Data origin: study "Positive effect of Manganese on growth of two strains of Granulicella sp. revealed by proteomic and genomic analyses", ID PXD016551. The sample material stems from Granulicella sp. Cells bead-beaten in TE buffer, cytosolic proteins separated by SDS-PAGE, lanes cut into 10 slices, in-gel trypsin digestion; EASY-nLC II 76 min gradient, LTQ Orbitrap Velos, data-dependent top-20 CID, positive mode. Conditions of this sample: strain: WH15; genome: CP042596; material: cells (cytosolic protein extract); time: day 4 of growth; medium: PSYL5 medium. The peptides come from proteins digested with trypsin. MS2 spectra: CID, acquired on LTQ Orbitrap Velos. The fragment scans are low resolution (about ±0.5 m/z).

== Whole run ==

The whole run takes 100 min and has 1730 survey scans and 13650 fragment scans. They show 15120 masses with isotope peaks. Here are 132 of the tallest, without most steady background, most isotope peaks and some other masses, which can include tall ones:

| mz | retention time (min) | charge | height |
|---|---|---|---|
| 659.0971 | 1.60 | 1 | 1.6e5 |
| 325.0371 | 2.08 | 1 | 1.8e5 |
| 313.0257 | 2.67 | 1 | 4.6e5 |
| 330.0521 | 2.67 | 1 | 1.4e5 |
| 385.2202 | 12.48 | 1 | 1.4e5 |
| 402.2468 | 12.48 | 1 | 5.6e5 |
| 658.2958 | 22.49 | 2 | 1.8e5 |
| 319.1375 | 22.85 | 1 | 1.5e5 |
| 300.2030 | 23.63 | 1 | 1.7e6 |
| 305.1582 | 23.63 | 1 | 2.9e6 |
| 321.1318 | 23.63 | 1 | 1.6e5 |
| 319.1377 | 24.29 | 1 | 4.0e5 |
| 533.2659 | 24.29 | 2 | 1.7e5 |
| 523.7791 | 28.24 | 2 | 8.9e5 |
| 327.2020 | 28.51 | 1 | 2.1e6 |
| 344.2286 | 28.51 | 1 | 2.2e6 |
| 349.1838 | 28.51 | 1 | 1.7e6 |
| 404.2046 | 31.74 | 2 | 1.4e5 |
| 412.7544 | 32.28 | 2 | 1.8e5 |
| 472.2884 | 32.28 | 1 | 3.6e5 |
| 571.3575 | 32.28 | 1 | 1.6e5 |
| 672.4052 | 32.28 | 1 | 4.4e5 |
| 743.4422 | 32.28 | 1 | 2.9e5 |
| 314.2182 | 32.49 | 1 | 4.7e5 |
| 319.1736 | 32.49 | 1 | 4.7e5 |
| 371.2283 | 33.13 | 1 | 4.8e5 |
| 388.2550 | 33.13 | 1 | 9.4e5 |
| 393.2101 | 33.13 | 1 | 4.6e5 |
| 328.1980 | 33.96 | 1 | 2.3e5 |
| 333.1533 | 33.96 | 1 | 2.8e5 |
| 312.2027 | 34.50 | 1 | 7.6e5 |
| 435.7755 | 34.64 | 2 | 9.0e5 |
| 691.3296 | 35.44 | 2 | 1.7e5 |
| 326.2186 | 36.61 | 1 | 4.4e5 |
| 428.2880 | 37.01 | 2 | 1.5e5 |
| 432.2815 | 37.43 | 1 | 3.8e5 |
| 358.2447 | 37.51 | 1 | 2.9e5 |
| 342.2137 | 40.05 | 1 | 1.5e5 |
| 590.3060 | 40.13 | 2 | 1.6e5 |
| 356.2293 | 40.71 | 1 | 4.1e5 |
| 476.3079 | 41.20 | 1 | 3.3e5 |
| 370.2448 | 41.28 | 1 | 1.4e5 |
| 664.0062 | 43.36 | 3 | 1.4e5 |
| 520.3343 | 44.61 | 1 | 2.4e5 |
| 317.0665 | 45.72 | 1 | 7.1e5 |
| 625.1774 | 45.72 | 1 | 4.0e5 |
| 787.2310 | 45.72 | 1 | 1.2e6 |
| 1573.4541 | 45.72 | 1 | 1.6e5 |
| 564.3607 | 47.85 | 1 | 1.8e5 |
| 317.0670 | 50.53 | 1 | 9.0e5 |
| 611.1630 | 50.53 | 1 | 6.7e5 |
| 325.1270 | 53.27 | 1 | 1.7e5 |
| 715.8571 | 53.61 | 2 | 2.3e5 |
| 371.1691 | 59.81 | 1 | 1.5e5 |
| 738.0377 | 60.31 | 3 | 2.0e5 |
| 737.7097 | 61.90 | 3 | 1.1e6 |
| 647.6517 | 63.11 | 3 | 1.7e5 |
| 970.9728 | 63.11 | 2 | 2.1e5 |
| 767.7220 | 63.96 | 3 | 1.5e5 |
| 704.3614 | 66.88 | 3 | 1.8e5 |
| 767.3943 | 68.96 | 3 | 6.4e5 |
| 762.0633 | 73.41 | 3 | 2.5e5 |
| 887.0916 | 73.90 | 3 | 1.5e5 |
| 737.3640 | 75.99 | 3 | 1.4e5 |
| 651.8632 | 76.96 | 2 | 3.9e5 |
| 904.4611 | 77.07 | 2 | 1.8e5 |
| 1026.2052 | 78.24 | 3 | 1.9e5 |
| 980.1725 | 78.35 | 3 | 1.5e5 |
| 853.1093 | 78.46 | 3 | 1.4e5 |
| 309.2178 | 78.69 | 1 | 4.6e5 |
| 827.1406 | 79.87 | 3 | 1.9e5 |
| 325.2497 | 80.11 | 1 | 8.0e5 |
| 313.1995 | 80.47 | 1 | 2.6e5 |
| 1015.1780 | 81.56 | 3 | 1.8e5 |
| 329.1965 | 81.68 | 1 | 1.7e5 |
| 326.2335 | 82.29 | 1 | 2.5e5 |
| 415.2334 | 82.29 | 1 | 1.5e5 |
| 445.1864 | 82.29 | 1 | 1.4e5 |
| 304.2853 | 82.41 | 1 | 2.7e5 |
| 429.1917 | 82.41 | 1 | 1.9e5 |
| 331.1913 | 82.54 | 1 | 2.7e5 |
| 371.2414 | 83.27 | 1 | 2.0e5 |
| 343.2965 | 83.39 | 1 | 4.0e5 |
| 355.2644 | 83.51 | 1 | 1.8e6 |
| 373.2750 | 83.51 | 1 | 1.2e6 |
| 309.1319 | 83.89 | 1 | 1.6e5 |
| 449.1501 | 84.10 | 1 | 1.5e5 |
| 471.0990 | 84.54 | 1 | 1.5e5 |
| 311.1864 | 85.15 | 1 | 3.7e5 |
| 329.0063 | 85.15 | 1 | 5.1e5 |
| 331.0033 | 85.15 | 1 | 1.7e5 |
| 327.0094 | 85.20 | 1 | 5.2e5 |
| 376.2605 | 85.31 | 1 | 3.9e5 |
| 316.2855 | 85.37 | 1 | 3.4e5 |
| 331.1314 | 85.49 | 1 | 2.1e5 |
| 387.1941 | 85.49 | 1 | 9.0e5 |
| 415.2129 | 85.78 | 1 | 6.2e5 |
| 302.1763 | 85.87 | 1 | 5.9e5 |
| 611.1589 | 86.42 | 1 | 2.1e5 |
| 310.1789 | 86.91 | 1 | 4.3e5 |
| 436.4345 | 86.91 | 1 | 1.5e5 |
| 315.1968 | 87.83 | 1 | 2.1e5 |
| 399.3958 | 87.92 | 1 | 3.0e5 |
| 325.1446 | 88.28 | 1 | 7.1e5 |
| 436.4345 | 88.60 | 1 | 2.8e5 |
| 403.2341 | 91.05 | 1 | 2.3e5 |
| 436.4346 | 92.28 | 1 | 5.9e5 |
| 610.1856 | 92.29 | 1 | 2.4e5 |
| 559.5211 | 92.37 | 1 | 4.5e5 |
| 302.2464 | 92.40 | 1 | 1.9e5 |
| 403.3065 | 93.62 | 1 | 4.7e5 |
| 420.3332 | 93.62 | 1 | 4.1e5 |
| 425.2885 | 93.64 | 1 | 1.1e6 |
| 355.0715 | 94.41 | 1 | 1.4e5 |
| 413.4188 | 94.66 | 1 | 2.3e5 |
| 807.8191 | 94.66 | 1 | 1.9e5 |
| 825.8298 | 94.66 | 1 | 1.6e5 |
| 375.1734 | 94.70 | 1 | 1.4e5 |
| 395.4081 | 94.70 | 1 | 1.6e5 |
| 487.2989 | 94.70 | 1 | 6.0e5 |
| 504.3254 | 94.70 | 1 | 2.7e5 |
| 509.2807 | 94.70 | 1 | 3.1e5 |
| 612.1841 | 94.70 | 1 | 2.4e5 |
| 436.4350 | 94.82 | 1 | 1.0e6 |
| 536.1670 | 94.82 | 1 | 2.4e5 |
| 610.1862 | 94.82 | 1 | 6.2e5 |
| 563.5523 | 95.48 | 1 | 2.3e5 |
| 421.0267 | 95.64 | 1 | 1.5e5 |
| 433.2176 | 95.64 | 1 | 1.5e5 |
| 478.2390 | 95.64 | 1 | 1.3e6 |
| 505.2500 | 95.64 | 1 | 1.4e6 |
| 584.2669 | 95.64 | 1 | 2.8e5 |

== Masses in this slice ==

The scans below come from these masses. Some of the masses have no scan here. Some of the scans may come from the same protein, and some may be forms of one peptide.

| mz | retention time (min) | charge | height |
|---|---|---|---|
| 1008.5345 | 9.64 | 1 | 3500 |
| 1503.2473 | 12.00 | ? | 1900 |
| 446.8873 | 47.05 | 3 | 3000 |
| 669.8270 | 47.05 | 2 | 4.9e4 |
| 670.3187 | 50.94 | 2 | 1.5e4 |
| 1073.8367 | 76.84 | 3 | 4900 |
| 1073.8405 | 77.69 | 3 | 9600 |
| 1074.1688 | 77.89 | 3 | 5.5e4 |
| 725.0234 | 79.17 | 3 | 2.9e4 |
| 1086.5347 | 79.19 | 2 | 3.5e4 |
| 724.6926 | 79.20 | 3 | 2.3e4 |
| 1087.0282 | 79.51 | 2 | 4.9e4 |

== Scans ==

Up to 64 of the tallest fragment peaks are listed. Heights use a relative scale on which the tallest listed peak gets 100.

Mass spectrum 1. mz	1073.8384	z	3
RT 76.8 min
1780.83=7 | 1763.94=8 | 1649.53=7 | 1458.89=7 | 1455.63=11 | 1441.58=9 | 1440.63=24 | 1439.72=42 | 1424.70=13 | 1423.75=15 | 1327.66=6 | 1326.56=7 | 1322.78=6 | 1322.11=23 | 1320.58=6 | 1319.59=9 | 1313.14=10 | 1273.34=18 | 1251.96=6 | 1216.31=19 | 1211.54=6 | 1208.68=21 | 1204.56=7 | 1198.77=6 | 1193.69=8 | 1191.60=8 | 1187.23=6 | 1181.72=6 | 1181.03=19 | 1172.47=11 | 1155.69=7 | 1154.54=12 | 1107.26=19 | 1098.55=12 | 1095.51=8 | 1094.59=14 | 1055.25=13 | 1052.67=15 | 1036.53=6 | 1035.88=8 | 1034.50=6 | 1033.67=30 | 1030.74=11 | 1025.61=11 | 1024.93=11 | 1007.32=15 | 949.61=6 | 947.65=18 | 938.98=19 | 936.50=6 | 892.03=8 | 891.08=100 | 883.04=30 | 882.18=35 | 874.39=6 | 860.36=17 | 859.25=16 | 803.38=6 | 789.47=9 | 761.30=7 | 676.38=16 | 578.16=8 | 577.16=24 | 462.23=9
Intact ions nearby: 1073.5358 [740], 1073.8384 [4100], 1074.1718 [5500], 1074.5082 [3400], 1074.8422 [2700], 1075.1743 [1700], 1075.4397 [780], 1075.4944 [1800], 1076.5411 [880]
Proposed sequence: DMKEQEVFFGDIPLM[Oxidation]SQNGTFIVN[Deamidated]GTER
Estimated confidence: secure, 98%
Also possible: n/a
From: DNA-directed RNA polymerase subunit beta (rpoB, A0A4Q0T5U3, Granulicella sibirica)
Fragment annotation: y16++ at 891.08, b12+ at 1439.72, y16-H2O++ at 882.18, y19++ at 1033.67, y5+ at 577.16, b12+ 13C at 1440.63, b23++ at 1322.11, y11+ at 1208.68, y21++ at 1181.03, y20++ at 1107.26, b21++ at 1216.31, y17++ at 947.65, b7+ at 860.36, y6+ at 676.38, y13+ at 1423.75, y10+ at 1094.59, y13+ 13C at 1424.70, b9+ at 1154.54, b23-H2O++ at 1313.14, y4+ at 462.23, y12-NH3+ at 1319.59, y7+ at 789.47, y11-NH3+ at 1191.60, y27+++ at 1035.88, y10+ 13C at 1095.51, y5+ 13C at 578.16, b11+ at 1326.56, b9+ 13C at 1155.69, b26++ at 1458.89, b6+ at 761.30, y16+ at 1780.83, y8+ at 936.50, y12-NH3+ 13C at 1320.58, b10+ at 1211.54, b11+ 13C at 1327.66

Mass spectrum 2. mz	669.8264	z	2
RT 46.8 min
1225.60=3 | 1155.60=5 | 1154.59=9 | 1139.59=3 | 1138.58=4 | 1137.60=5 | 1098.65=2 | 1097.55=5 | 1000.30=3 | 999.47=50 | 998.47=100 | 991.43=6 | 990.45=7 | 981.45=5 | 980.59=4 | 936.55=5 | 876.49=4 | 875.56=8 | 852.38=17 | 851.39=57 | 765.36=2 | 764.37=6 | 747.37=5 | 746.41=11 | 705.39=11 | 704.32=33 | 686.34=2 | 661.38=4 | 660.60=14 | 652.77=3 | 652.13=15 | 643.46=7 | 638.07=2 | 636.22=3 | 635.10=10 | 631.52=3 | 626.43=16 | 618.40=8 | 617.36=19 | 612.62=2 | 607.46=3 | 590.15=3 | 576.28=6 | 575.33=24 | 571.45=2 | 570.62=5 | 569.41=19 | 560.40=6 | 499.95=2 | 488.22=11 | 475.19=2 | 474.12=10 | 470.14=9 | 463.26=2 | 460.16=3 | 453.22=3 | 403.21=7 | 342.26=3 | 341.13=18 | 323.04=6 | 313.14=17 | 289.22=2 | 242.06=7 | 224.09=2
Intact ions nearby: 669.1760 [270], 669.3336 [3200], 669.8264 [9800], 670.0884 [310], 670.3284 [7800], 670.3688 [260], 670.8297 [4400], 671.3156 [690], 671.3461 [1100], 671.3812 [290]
Proposed sequence: SPGVFFETANNR
Estimated confidence: secure, 99%
Also possible: n/a
From: DNA-directed RNA polymerase subunit beta (rpoB, A0A4Q0T5U3, Granulicella sibirica)
Fragment annotation: y8+ at 998.47, y7+ at 851.39, y8+ 13C at 999.47, y6+ at 704.32, y5+ at 575.33, b6-H2O+ or y11-H2O++ at 617.36, b4+ at 341.13, y7+ 13C at 852.38, a4+ at 313.14, y11++ at 626.43, precursor-H2O++ at 660.60, b5+ at 488.22, y6+ 13C at 705.39, b7-H2O+ at 746.41, y4+ at 474.12, b5-H2O+ at 470.14, y10+ at 1154.59, y3+ at 403.21, b3+ at 242.06, y5+ 13C at 576.28, b7+ at 764.37, y9+ at 1097.55, b7-H2O+ 13C at 747.37, b9+ at 936.55, y10-NH3+ at 1137.60, y8-NH3+ at 981.45, y10+ 13C at 1155.60, y10-NH3+ 13C at 1138.58, a5+ at 460.16, y2+ at 289.22, y6-H2O+ at 686.34, b3-H2O+ at 224.09, y9+ 13C at 1098.65, y4+ 13C at 475.19, b7+ 13C at 765.36

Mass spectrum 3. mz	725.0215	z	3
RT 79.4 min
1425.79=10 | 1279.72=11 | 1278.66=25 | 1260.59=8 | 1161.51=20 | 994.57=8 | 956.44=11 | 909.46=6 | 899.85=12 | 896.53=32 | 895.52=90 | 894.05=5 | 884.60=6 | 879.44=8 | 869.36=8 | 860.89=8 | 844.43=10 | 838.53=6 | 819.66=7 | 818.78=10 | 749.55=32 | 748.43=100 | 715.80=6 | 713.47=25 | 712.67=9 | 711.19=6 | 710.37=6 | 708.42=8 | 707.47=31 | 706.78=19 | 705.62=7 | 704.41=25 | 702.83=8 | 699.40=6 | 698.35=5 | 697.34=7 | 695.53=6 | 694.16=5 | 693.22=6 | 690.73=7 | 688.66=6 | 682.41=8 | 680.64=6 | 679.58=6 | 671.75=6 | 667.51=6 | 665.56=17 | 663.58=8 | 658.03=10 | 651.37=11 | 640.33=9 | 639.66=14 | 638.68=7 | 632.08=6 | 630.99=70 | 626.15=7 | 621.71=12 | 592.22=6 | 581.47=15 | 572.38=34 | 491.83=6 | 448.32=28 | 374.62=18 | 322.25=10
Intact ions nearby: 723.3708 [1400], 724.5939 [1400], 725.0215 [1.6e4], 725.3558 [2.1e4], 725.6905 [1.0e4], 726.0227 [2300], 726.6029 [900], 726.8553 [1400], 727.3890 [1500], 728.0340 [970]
Proposed sequence: EDN[Deamidated]GLQSVFTSVFPITDFR
Estimated confidence: favoured, 70%
Also possible: EDNGLQ[Deamidated]SVFTSVFPITDFR [outside chance, 15%]
Too few site-determining ions to place the modification firmly.
From: DNA-directed RNA polymerase subunit beta (rpoB, A0A4Q0T5U3, Granulicella sibirica)
Fragment annotation for the first candidate: y6+ at 748.43, y7+ at 895.52, b12-H2O++ at 630.99, y6+ 13C at 749.55, y7+ 13C at 896.53, y7++ at 448.32, b13++ at 713.47, b12+ at 1278.66, b13-H2O++ at 704.41, b11-H2O+ at 1161.51, y11++ at 665.56, b11-H2O++ at 581.47, b12++ at 639.66, b12+ 13C at 1279.72, y5+ at 651.37, b15++ at 818.78, y2+ at 322.25, b13+ at 1425.79, b8+ at 844.43, b12-H2O+ at 1260.59, y15++ at 879.44, b16++ at 869.36, y8+ at 994.57

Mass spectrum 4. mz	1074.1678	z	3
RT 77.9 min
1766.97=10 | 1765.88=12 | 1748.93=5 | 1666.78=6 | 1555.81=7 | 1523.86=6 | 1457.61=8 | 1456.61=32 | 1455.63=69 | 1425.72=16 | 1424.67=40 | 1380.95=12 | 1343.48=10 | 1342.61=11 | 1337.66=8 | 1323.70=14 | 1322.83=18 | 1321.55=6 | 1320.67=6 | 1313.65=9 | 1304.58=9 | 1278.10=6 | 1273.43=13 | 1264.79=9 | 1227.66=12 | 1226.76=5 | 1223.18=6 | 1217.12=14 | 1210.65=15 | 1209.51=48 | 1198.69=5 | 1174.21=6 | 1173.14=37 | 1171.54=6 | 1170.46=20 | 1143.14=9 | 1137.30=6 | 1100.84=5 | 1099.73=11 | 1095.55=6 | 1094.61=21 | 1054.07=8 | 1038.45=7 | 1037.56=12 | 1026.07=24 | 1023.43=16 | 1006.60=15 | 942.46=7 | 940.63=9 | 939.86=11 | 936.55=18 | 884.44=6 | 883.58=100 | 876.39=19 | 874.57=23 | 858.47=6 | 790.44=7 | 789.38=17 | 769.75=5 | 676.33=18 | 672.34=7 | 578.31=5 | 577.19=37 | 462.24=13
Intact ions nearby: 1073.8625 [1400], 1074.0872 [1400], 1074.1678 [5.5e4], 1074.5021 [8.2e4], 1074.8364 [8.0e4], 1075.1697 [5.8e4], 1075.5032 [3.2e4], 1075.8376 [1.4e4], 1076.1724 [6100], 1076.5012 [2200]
Against scan 1, the neutral mass is about 0.99 Da heavier. The peaks in common include that scan's y4+, y5+, y6+, y7+, y8+ and y10+.
Proposed sequence: DM[Oxidation]KEQEVFFGDIPLMSQN[Deamidated]GTFIVN[Deamidated]GTER
Estimated confidence: secure, 98%
Also possible: n/a
From: DNA-directed RNA polymerase subunit beta (rpoB, A0A4Q0T5U3, Granulicella sibirica)
Fragment annotation: y16++ at 883.58, b12+ at 1455.63, y11+ at 1209.51, y13+ at 1424.67, y21++ at 1173.14, y5+ at 577.19, b12+ 13C at 1456.61, y19++ at 1026.07, y16-H2O++ at 874.57, y10+ at 1094.61, b9+ at 1170.46, b7+ at 876.39, b23++ at 1322.83, y8+ at 936.55, y6+ at 676.33, y7+ at 789.38, b8+ at 1023.43, y13+ 13C at 1425.72, b17++ at 1006.60, y11+ 13C at 1210.65, b22++ at 1273.43, y4+ at 462.24, y9+ at 1037.56, b10+ at 1227.66, y16+ at 1765.88, y17++ at 939.86, b11+ at 1342.61, y20++ at 1099.73, b11+ 13C at 1343.48, y16+ 13C at 1766.97, b23-H2O++ at 1313.65, b20++ at 1143.14, y12+ at 1337.66, b16++ at 942.46, y14+ at 1555.81, y7+ 13C at 790.44, y9+ 13C at 1038.45, b9+ 13C at 1171.54, b27++ at 1523.86, y23-H2O++ at 1278.10, y12-NH3+ 13C at 1321.55, y12-NH3+ at 1320.67, y10+ 13C at 1095.55, b7-H2O+ at 858.47, y5+ 13C at 578.31

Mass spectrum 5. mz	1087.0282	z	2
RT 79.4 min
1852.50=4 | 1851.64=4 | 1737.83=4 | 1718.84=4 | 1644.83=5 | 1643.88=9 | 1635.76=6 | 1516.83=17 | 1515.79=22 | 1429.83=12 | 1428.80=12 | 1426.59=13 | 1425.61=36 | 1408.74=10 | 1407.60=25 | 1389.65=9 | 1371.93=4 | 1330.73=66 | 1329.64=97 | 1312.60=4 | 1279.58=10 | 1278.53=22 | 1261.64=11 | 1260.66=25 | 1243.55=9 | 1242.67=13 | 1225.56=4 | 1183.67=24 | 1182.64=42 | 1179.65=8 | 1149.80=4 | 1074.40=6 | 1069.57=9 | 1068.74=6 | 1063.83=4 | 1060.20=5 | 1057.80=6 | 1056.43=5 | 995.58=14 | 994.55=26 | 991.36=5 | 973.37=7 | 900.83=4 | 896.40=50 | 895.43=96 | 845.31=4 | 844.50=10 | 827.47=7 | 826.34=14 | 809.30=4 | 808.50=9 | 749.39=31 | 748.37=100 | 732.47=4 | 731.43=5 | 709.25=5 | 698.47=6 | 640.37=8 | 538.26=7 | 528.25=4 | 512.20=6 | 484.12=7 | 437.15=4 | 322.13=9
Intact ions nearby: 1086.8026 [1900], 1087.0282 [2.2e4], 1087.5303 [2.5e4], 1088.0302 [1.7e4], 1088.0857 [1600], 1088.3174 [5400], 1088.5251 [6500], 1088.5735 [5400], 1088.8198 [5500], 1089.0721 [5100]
Proposed sequence: EDN[Deamidated]GLQSVFTSVFPITDFR
Estimated confidence: probable, 95%
Also possible: n/a
From: DNA-directed RNA polymerase subunit beta (rpoB, A0A4Q0T5U3, Granulicella sibirica)
Fragment annotation: y6+ at 748.37, y11+ at 1329.64, y7+ at 895.43, y11+ 13C at 1330.73, y7+ 13C at 896.40, y10+ at 1182.64, b13+ at 1425.61, y6+ 13C at 749.39, y8+ at 994.55, b12-H2O+ at 1260.66, b13-H2O+ at 1407.60, y10+ 13C at 1183.67, y13+ at 1515.79, b12+ at 1278.53, y13+ 13C at 1516.83, y8+ 13C at 995.58, b8-H2O+ at 826.34, b13+ 13C at 1426.59, y12+ at 1428.80, y12+ 13C at 1429.83, b12-H2O+ 13C at 1261.64, b13-H2O+ 13C at 1408.74, b12+ 13C at 1279.58, b8+ at 844.50, y2+ at 322.13, y14+ at 1643.88, b6-H2O+ at 640.37, b11+ at 1179.65, y4+ at 538.26, b9-H2O+ at 973.37, b10-H2O+ at 1074.40, b15+ at 1635.76, b5-H2O+ at 512.20, b9+ at 991.36, y6-NH3+ at 731.43, y14+ 13C at 1644.83, y3+ at 437.15, y11-NH3+ at 1312.60, b8+ 13C at 845.31, b16-H2O+ at 1718.84

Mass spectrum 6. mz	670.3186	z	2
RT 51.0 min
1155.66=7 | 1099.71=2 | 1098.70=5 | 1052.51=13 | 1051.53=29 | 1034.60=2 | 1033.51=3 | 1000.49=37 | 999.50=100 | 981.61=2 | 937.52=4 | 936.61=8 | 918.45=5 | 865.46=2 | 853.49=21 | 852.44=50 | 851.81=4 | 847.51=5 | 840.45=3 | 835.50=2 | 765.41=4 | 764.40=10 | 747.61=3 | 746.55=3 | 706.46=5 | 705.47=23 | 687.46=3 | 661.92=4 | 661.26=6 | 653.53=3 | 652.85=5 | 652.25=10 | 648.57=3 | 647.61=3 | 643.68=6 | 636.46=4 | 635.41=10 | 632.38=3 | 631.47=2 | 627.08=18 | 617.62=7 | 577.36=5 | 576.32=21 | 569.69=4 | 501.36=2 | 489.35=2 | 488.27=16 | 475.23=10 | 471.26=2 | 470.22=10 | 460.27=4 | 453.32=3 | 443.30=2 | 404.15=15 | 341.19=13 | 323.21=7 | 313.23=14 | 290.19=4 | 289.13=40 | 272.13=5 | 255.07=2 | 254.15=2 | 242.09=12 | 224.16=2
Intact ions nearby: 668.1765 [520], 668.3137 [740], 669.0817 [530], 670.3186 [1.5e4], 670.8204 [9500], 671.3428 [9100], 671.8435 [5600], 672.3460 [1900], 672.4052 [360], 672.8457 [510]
Compared with scan 2, this peptide measures about 0.98 Da heavier. Recurring here: that scan's b3+, b4+, b5+, b7+, b9+ and y2+.
Proposed sequence: SPGVFFETAN[Deamidated]NR
Estimated confidence: secure, 98%
Also possible: n/a
From: DNA-directed RNA polymerase subunit beta (rpoB, A0A4Q0T5U3, Granulicella sibirica)
Fragment annotation: y8+ at 999.50, y7+ at 852.44, y2+ at 289.13, y8+ 13C at 1000.49, b10+ at 1051.53, y6+ at 705.47, y5+ at 576.32, y7+ 13C at 853.49, y11++ at 627.08, b5+ at 488.27, y3+ at 404.15, a4+ at 313.23, b10+ 13C at 1052.51, b4+ at 341.19, b3+ at 242.09, b6+ at 635.41, y4+ at 475.23, b5-H2O+ at 470.22, b7+ at 764.40, b9+ at 936.61, y10+ at 1155.66, b4-H2O+ at 323.21, y9+ at 1098.70, b9-H2O+ at 918.45, b8-H2O+ at 847.51, y2-NH3+ at 272.13, y6+ 13C at 706.46, y5+ 13C at 577.36, b6+ 13C at 636.46, b9+ 13C at 937.52, a5+ at 460.27, b7+ 13C at 765.41, b10-H2O+ at 1033.51, b5+ 13C at 489.35, b3-H2O+ at 224.16, y9+ 13C at 1099.71, b8+ at 865.46

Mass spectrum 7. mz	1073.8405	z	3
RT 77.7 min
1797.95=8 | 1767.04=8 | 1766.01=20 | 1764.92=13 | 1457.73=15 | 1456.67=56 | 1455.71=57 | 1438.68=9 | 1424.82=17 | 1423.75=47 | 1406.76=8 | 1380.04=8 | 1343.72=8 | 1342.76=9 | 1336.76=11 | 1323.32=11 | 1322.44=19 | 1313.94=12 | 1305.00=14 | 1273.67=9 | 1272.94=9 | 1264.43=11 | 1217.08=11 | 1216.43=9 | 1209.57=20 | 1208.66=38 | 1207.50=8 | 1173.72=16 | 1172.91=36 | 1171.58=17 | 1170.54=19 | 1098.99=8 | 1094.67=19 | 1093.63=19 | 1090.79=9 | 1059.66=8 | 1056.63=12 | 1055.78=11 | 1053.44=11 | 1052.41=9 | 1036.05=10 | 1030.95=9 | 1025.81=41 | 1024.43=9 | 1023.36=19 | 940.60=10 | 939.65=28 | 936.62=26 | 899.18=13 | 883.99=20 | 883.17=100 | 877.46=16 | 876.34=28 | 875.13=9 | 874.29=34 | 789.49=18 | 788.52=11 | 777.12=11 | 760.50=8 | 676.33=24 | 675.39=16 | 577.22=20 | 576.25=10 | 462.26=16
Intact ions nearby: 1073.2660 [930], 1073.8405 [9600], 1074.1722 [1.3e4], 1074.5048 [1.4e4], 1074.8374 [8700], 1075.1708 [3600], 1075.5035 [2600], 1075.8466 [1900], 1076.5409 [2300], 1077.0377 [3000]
Same precursor as scan 1. A modification may sit on another residue here, which would move the fragments between the two sites. Shared peaks include scan 1's y4+, y5+, y6+, y7+, y8+, y10+, y11+ and y13+.
Proposed sequence: DM[Oxidation]KEQEVFFGDIPLMSQNGTFIVN[Deamidated]GTER
Estimated confidence: favoured, 65%
Also possible: DM[Oxidation]KEQEVFFGDIPLMSQN[Deamidated]GTFIVNGTER [outside chance, 25%]
Too few site-determining ions to place the modification firmly.
From: DNA-directed RNA polymerase subunit beta (rpoB, A0A4Q0T5U3, Granulicella sibirica)
Fragment annotation for the first candidate: y16++ at 883.17, b12+ at 1455.71, b12+ 13C at 1456.67, y13+ at 1423.75, y19++ at 1025.81, y11+ at 1208.66, y21++ at 1172.91, b7+ at 876.34, y17++ at 939.65, y8+ at 936.62, y6+ at 676.33, y5+ at 577.22, b9+ at 1170.54, y10+ at 1094.67, b8+ at 1023.36, b23++ at 1322.44, y7+ at 789.49, b9+ 13C at 1171.58, y13+ 13C at 1424.82, y4+ at 462.26, b7+ 13C at 877.46, b15++ at 899.18, y16+ at 1764.92, y12+ at 1336.76, b13++ at 777.12, b12-NH3+ at 1438.68, b21++ at 1216.43, b22++ at 1272.94, b8+ 13C at 1024.43, b24++ at 1380.04, y20++ at 1098.99, b6-NH3+ at 760.50

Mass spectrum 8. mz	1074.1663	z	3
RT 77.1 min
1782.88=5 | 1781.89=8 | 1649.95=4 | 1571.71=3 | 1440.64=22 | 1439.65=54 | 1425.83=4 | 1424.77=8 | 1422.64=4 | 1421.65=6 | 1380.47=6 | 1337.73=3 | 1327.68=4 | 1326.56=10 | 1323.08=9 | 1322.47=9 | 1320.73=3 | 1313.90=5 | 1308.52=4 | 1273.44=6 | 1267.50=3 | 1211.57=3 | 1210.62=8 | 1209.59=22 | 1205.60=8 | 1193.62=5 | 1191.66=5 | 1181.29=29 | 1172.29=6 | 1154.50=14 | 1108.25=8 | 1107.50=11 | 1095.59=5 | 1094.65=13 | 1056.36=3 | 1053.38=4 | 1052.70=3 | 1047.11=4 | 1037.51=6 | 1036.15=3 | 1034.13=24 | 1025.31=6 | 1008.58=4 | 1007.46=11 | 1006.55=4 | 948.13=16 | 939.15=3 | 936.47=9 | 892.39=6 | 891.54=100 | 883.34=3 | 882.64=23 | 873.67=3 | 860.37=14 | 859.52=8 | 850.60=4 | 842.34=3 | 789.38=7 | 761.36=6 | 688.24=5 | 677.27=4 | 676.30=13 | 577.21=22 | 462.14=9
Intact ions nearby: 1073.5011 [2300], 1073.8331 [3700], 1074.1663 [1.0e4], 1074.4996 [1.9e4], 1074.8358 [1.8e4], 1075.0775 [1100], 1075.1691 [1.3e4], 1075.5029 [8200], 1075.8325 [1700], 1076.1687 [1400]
The same precursor as scan 4. A modification may sit on another residue here, which would move the fragments between the two sites. Recurring here: that scan's y6+, y7+, y8+, y9+, y10+, y11+, y12+ and y13+.
Proposed sequence: DMKEQEVFFGDIPLM[Oxidation]SQN[Deamidated]GTFIVN[Deamidated]GTER
Estimated confidence: probable, 95%
Also possible: n/a
From: DNA-directed RNA polymerase subunit beta (rpoB, A0A4Q0T5U3, Granulicella sibirica)
Fragment annotation: y16++ at 891.54, b12+ at 1439.65, y21++ at 1181.29, y19++ at 1034.13, y16-H2O++ at 882.64, b12+ 13C at 1440.64, y5+ at 577.21, y11+ at 1209.59, y17++ at 948.13, b9+ at 1154.50, b7+ at 860.37, y10+ at 1094.65, y6+ at 676.30, b8+ at 1007.46, y20++ at 1107.50, b11+ at 1326.56, b23++ at 1323.08, y8+ at 936.47, y4+ at 462.14, y16+ at 1781.89, y13+ at 1424.77, y11+ 13C at 1210.62, y7+ at 789.38, b12-H2O+ at 1421.65, y9+ at 1037.51, b6+ at 761.36, y16+ 13C at 1782.88, b10-H2O+ at 1193.62, y10+ 13C at 1095.59, y6+ 13C at 677.27, b11+ 13C at 1327.68, b8+ 13C at 1008.58, y13+ 13C at 1425.83, b17++ at 1006.55, b11-H2O+ at 1308.52, b7-H2O+ at 842.34, y14+ at 1571.71, y12+ at 1337.73, b10+ at 1211.57

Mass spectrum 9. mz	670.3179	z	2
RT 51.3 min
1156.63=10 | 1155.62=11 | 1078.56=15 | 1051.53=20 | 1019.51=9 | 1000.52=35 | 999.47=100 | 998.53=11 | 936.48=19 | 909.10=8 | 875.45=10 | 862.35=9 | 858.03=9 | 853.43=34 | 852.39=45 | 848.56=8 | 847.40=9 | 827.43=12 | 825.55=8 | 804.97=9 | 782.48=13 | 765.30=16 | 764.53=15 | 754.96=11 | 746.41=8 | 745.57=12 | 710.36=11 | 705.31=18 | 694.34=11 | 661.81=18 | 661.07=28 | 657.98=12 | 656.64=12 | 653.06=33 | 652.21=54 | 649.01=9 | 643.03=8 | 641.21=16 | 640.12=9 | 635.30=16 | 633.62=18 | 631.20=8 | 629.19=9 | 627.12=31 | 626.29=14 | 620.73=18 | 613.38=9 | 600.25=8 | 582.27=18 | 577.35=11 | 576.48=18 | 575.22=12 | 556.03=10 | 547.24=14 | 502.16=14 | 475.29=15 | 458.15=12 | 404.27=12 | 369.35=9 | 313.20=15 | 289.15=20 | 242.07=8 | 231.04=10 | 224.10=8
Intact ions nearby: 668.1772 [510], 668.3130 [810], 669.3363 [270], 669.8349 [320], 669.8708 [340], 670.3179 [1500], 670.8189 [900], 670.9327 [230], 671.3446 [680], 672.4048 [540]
The same precursor as scan 6 and at about the same time. The peaks in common include that scan's y2+, y3+, y4+, y6+, y7+, y8+, y10+ and y11++.
Proposed sequence: SPGVFFETAN[Deamidated]NR
Estimated confidence: probable, 95%
Also possible: n/a
From: DNA-directed RNA polymerase subunit beta (rpoB, A0A4Q0T5U3, Granulicella sibirica)
Fragment annotation: y8+ at 999.47, y7+ at 852.39, y8+ 13C at 1000.52, y11++ at 627.12, b10+ at 1051.53, y2+ at 289.15, b9+ at 936.48, y6+ at 705.31, b6+ at 635.30, b7+ at 764.53, y4+ at 475.29, a4+ at 313.20, y3+ at 404.27, y10+ at 1155.62, y10+ 13C at 1156.63, b8-H2O+ at 847.40, b3+ at 242.07, b3-H2O+ at 224.10

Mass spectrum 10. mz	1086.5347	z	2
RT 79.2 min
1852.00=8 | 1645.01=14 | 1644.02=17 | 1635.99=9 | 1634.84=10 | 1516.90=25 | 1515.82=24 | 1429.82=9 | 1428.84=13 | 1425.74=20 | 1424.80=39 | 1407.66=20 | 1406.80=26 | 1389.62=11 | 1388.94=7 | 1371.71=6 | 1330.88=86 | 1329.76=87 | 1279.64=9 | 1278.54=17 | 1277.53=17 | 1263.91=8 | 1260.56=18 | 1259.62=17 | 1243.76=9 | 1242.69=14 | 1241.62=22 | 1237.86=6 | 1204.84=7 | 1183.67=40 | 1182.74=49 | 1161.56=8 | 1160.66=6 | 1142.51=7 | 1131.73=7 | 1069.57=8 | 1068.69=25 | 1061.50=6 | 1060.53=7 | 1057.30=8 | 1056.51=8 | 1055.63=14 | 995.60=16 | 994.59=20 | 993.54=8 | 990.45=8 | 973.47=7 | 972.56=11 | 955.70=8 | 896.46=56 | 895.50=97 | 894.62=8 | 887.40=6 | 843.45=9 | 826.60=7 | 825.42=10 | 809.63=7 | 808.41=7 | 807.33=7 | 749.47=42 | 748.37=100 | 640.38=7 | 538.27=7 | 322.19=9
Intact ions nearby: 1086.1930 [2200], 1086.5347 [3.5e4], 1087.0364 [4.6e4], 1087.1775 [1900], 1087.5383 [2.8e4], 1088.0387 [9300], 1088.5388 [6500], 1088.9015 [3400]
Relative to scan 5, the neutral mass is about 0.99 Da lighter. Recurring here: that scan's y6+, y7+, y8+, y10+, y11+, y12+, y13+ and y14+.
Proposed sequence: EDNGLQSVFTSVFPITDFR
Estimated confidence: secure, 99%
Also possible: n/a
From: DNA-directed RNA polymerase subunit beta (rpoB, A0A4Q0T5U3, Granulicella sibirica)
Fragment annotation: y6+ at 748.37, y7+ at 895.50, y11+ at 1329.76, y11+ 13C at 1330.88, y7+ 13C at 896.46, y10+ at 1182.74, y6+ 13C at 749.47, y10+ 13C at 1183.67, b13+ at 1424.80, b13-H2O+ at 1406.80, y13+ 13C at 1516.90, y13+ at 1515.82, b13+ 13C at 1425.74, y8+ at 994.59, b12-NH3+ at 1260.56, b12-H2O+ at 1259.62, y14+ at 1644.02, b12+ at 1277.53, y14+ 13C at 1645.01, y12+ at 1428.84, b9-H2O+ at 972.56, b8-H2O+ at 825.42, b15+ at 1634.84, b15+ 13C at 1635.99, b8+ at 843.45, y12+ 13C at 1429.82, y2+ at 322.19, b9+ at 990.45, b11-NH3+ at 1161.56, y17-H2O++ at 955.70, y4+ at 538.27, b6-NH3+ at 640.38, b11-H2O+ at 1160.66

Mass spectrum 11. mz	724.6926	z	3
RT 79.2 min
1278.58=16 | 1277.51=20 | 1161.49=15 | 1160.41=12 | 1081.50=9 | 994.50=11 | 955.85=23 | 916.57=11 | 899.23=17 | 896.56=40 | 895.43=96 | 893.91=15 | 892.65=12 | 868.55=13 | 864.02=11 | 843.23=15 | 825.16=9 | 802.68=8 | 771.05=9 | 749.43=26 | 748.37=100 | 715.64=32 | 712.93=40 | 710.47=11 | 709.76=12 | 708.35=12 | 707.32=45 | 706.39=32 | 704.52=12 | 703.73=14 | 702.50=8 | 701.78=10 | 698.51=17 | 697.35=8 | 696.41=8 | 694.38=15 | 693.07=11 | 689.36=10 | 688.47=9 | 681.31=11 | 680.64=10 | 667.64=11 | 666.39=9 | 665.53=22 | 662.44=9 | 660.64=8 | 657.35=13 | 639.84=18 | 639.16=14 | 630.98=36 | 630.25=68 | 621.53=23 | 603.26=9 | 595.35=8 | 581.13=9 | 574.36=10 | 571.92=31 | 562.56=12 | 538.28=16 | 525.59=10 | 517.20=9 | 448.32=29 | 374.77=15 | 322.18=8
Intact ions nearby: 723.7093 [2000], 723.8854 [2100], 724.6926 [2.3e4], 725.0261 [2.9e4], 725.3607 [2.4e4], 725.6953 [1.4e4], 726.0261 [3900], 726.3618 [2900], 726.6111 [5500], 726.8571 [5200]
The same neutral mass as scan 10, at another charge and at about the same time. Recurring here: that scan's b8+, b12+, y2+, y4+, y6+, y7+ and y8+.
Proposed sequence: EDNGLQSVFTSVFPITDFR
Estimated confidence: probable, 90%
Also possible: n/a
From: DNA-directed RNA polymerase subunit beta (rpoB, A0A4Q0T5U3, Granulicella sibirica)
Fragment annotation: y6+ at 748.37, y7+ at 895.43, b12-H2O++ at 630.25, b13++ at 712.93, y7+ 13C at 896.56, y7++ at 448.32, y6+ 13C at 749.43, y11++ at 665.53, b12+ at 1277.51, y4+ at 538.28, b12+ 13C at 1278.58, y6++ at 374.77, b8+ at 843.23, b6-H2O+ or b12++ at 639.16, b16++ at 868.55, b6+ at 657.35, y8+ at 994.50, y9+ at 1081.50, y2+ at 322.18

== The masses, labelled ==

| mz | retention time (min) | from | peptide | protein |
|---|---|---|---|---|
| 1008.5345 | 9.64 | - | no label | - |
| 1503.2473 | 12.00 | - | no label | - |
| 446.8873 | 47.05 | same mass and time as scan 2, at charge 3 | SPGVFFETANNR | rpoB |
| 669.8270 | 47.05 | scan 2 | SPGVFFETANNR | rpoB |
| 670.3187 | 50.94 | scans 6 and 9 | SPGVFFETAN[Deamidated]NR | rpoB |
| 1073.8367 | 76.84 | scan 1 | DMKEQEVFFGDIPLM[Oxidation]SQNGTFIVN[Deamidated]GTER | rpoB |
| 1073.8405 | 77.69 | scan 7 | DM[Oxidation]KEQEVFFGDIPLMSQNGTFIVN[Deamidated]GTER (site uncertain) | rpoB |
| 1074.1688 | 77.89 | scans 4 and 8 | DM[Oxidation]KEQEVFFGDIPLMSQN[Deamidated]GTFIVN[Deamidated]GTER | rpoB |
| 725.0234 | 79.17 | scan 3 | EDN[Deamidated]GLQSVFTSVFPITDFR (site uncertain) | rpoB |
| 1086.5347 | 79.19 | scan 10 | EDNGLQSVFTSVFPITDFR | rpoB |
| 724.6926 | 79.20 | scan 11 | EDNGLQSVFTSVFPITDFR | rpoB |
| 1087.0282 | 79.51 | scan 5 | EDN[Deamidated]GLQSVFTSVFPITDFR | rpoB |

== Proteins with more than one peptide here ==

- Scans 1, 2, 3, 4, 5, 6, 7, 8, 9, 10 and 11: 3 peptides of DNA-directed RNA polymerase subunit beta (rpoB, A0A4Q0T5U3, Granulicella sibirica). These scans cover residues 48-66, 182-209 and 218-229 of its 1490 residues.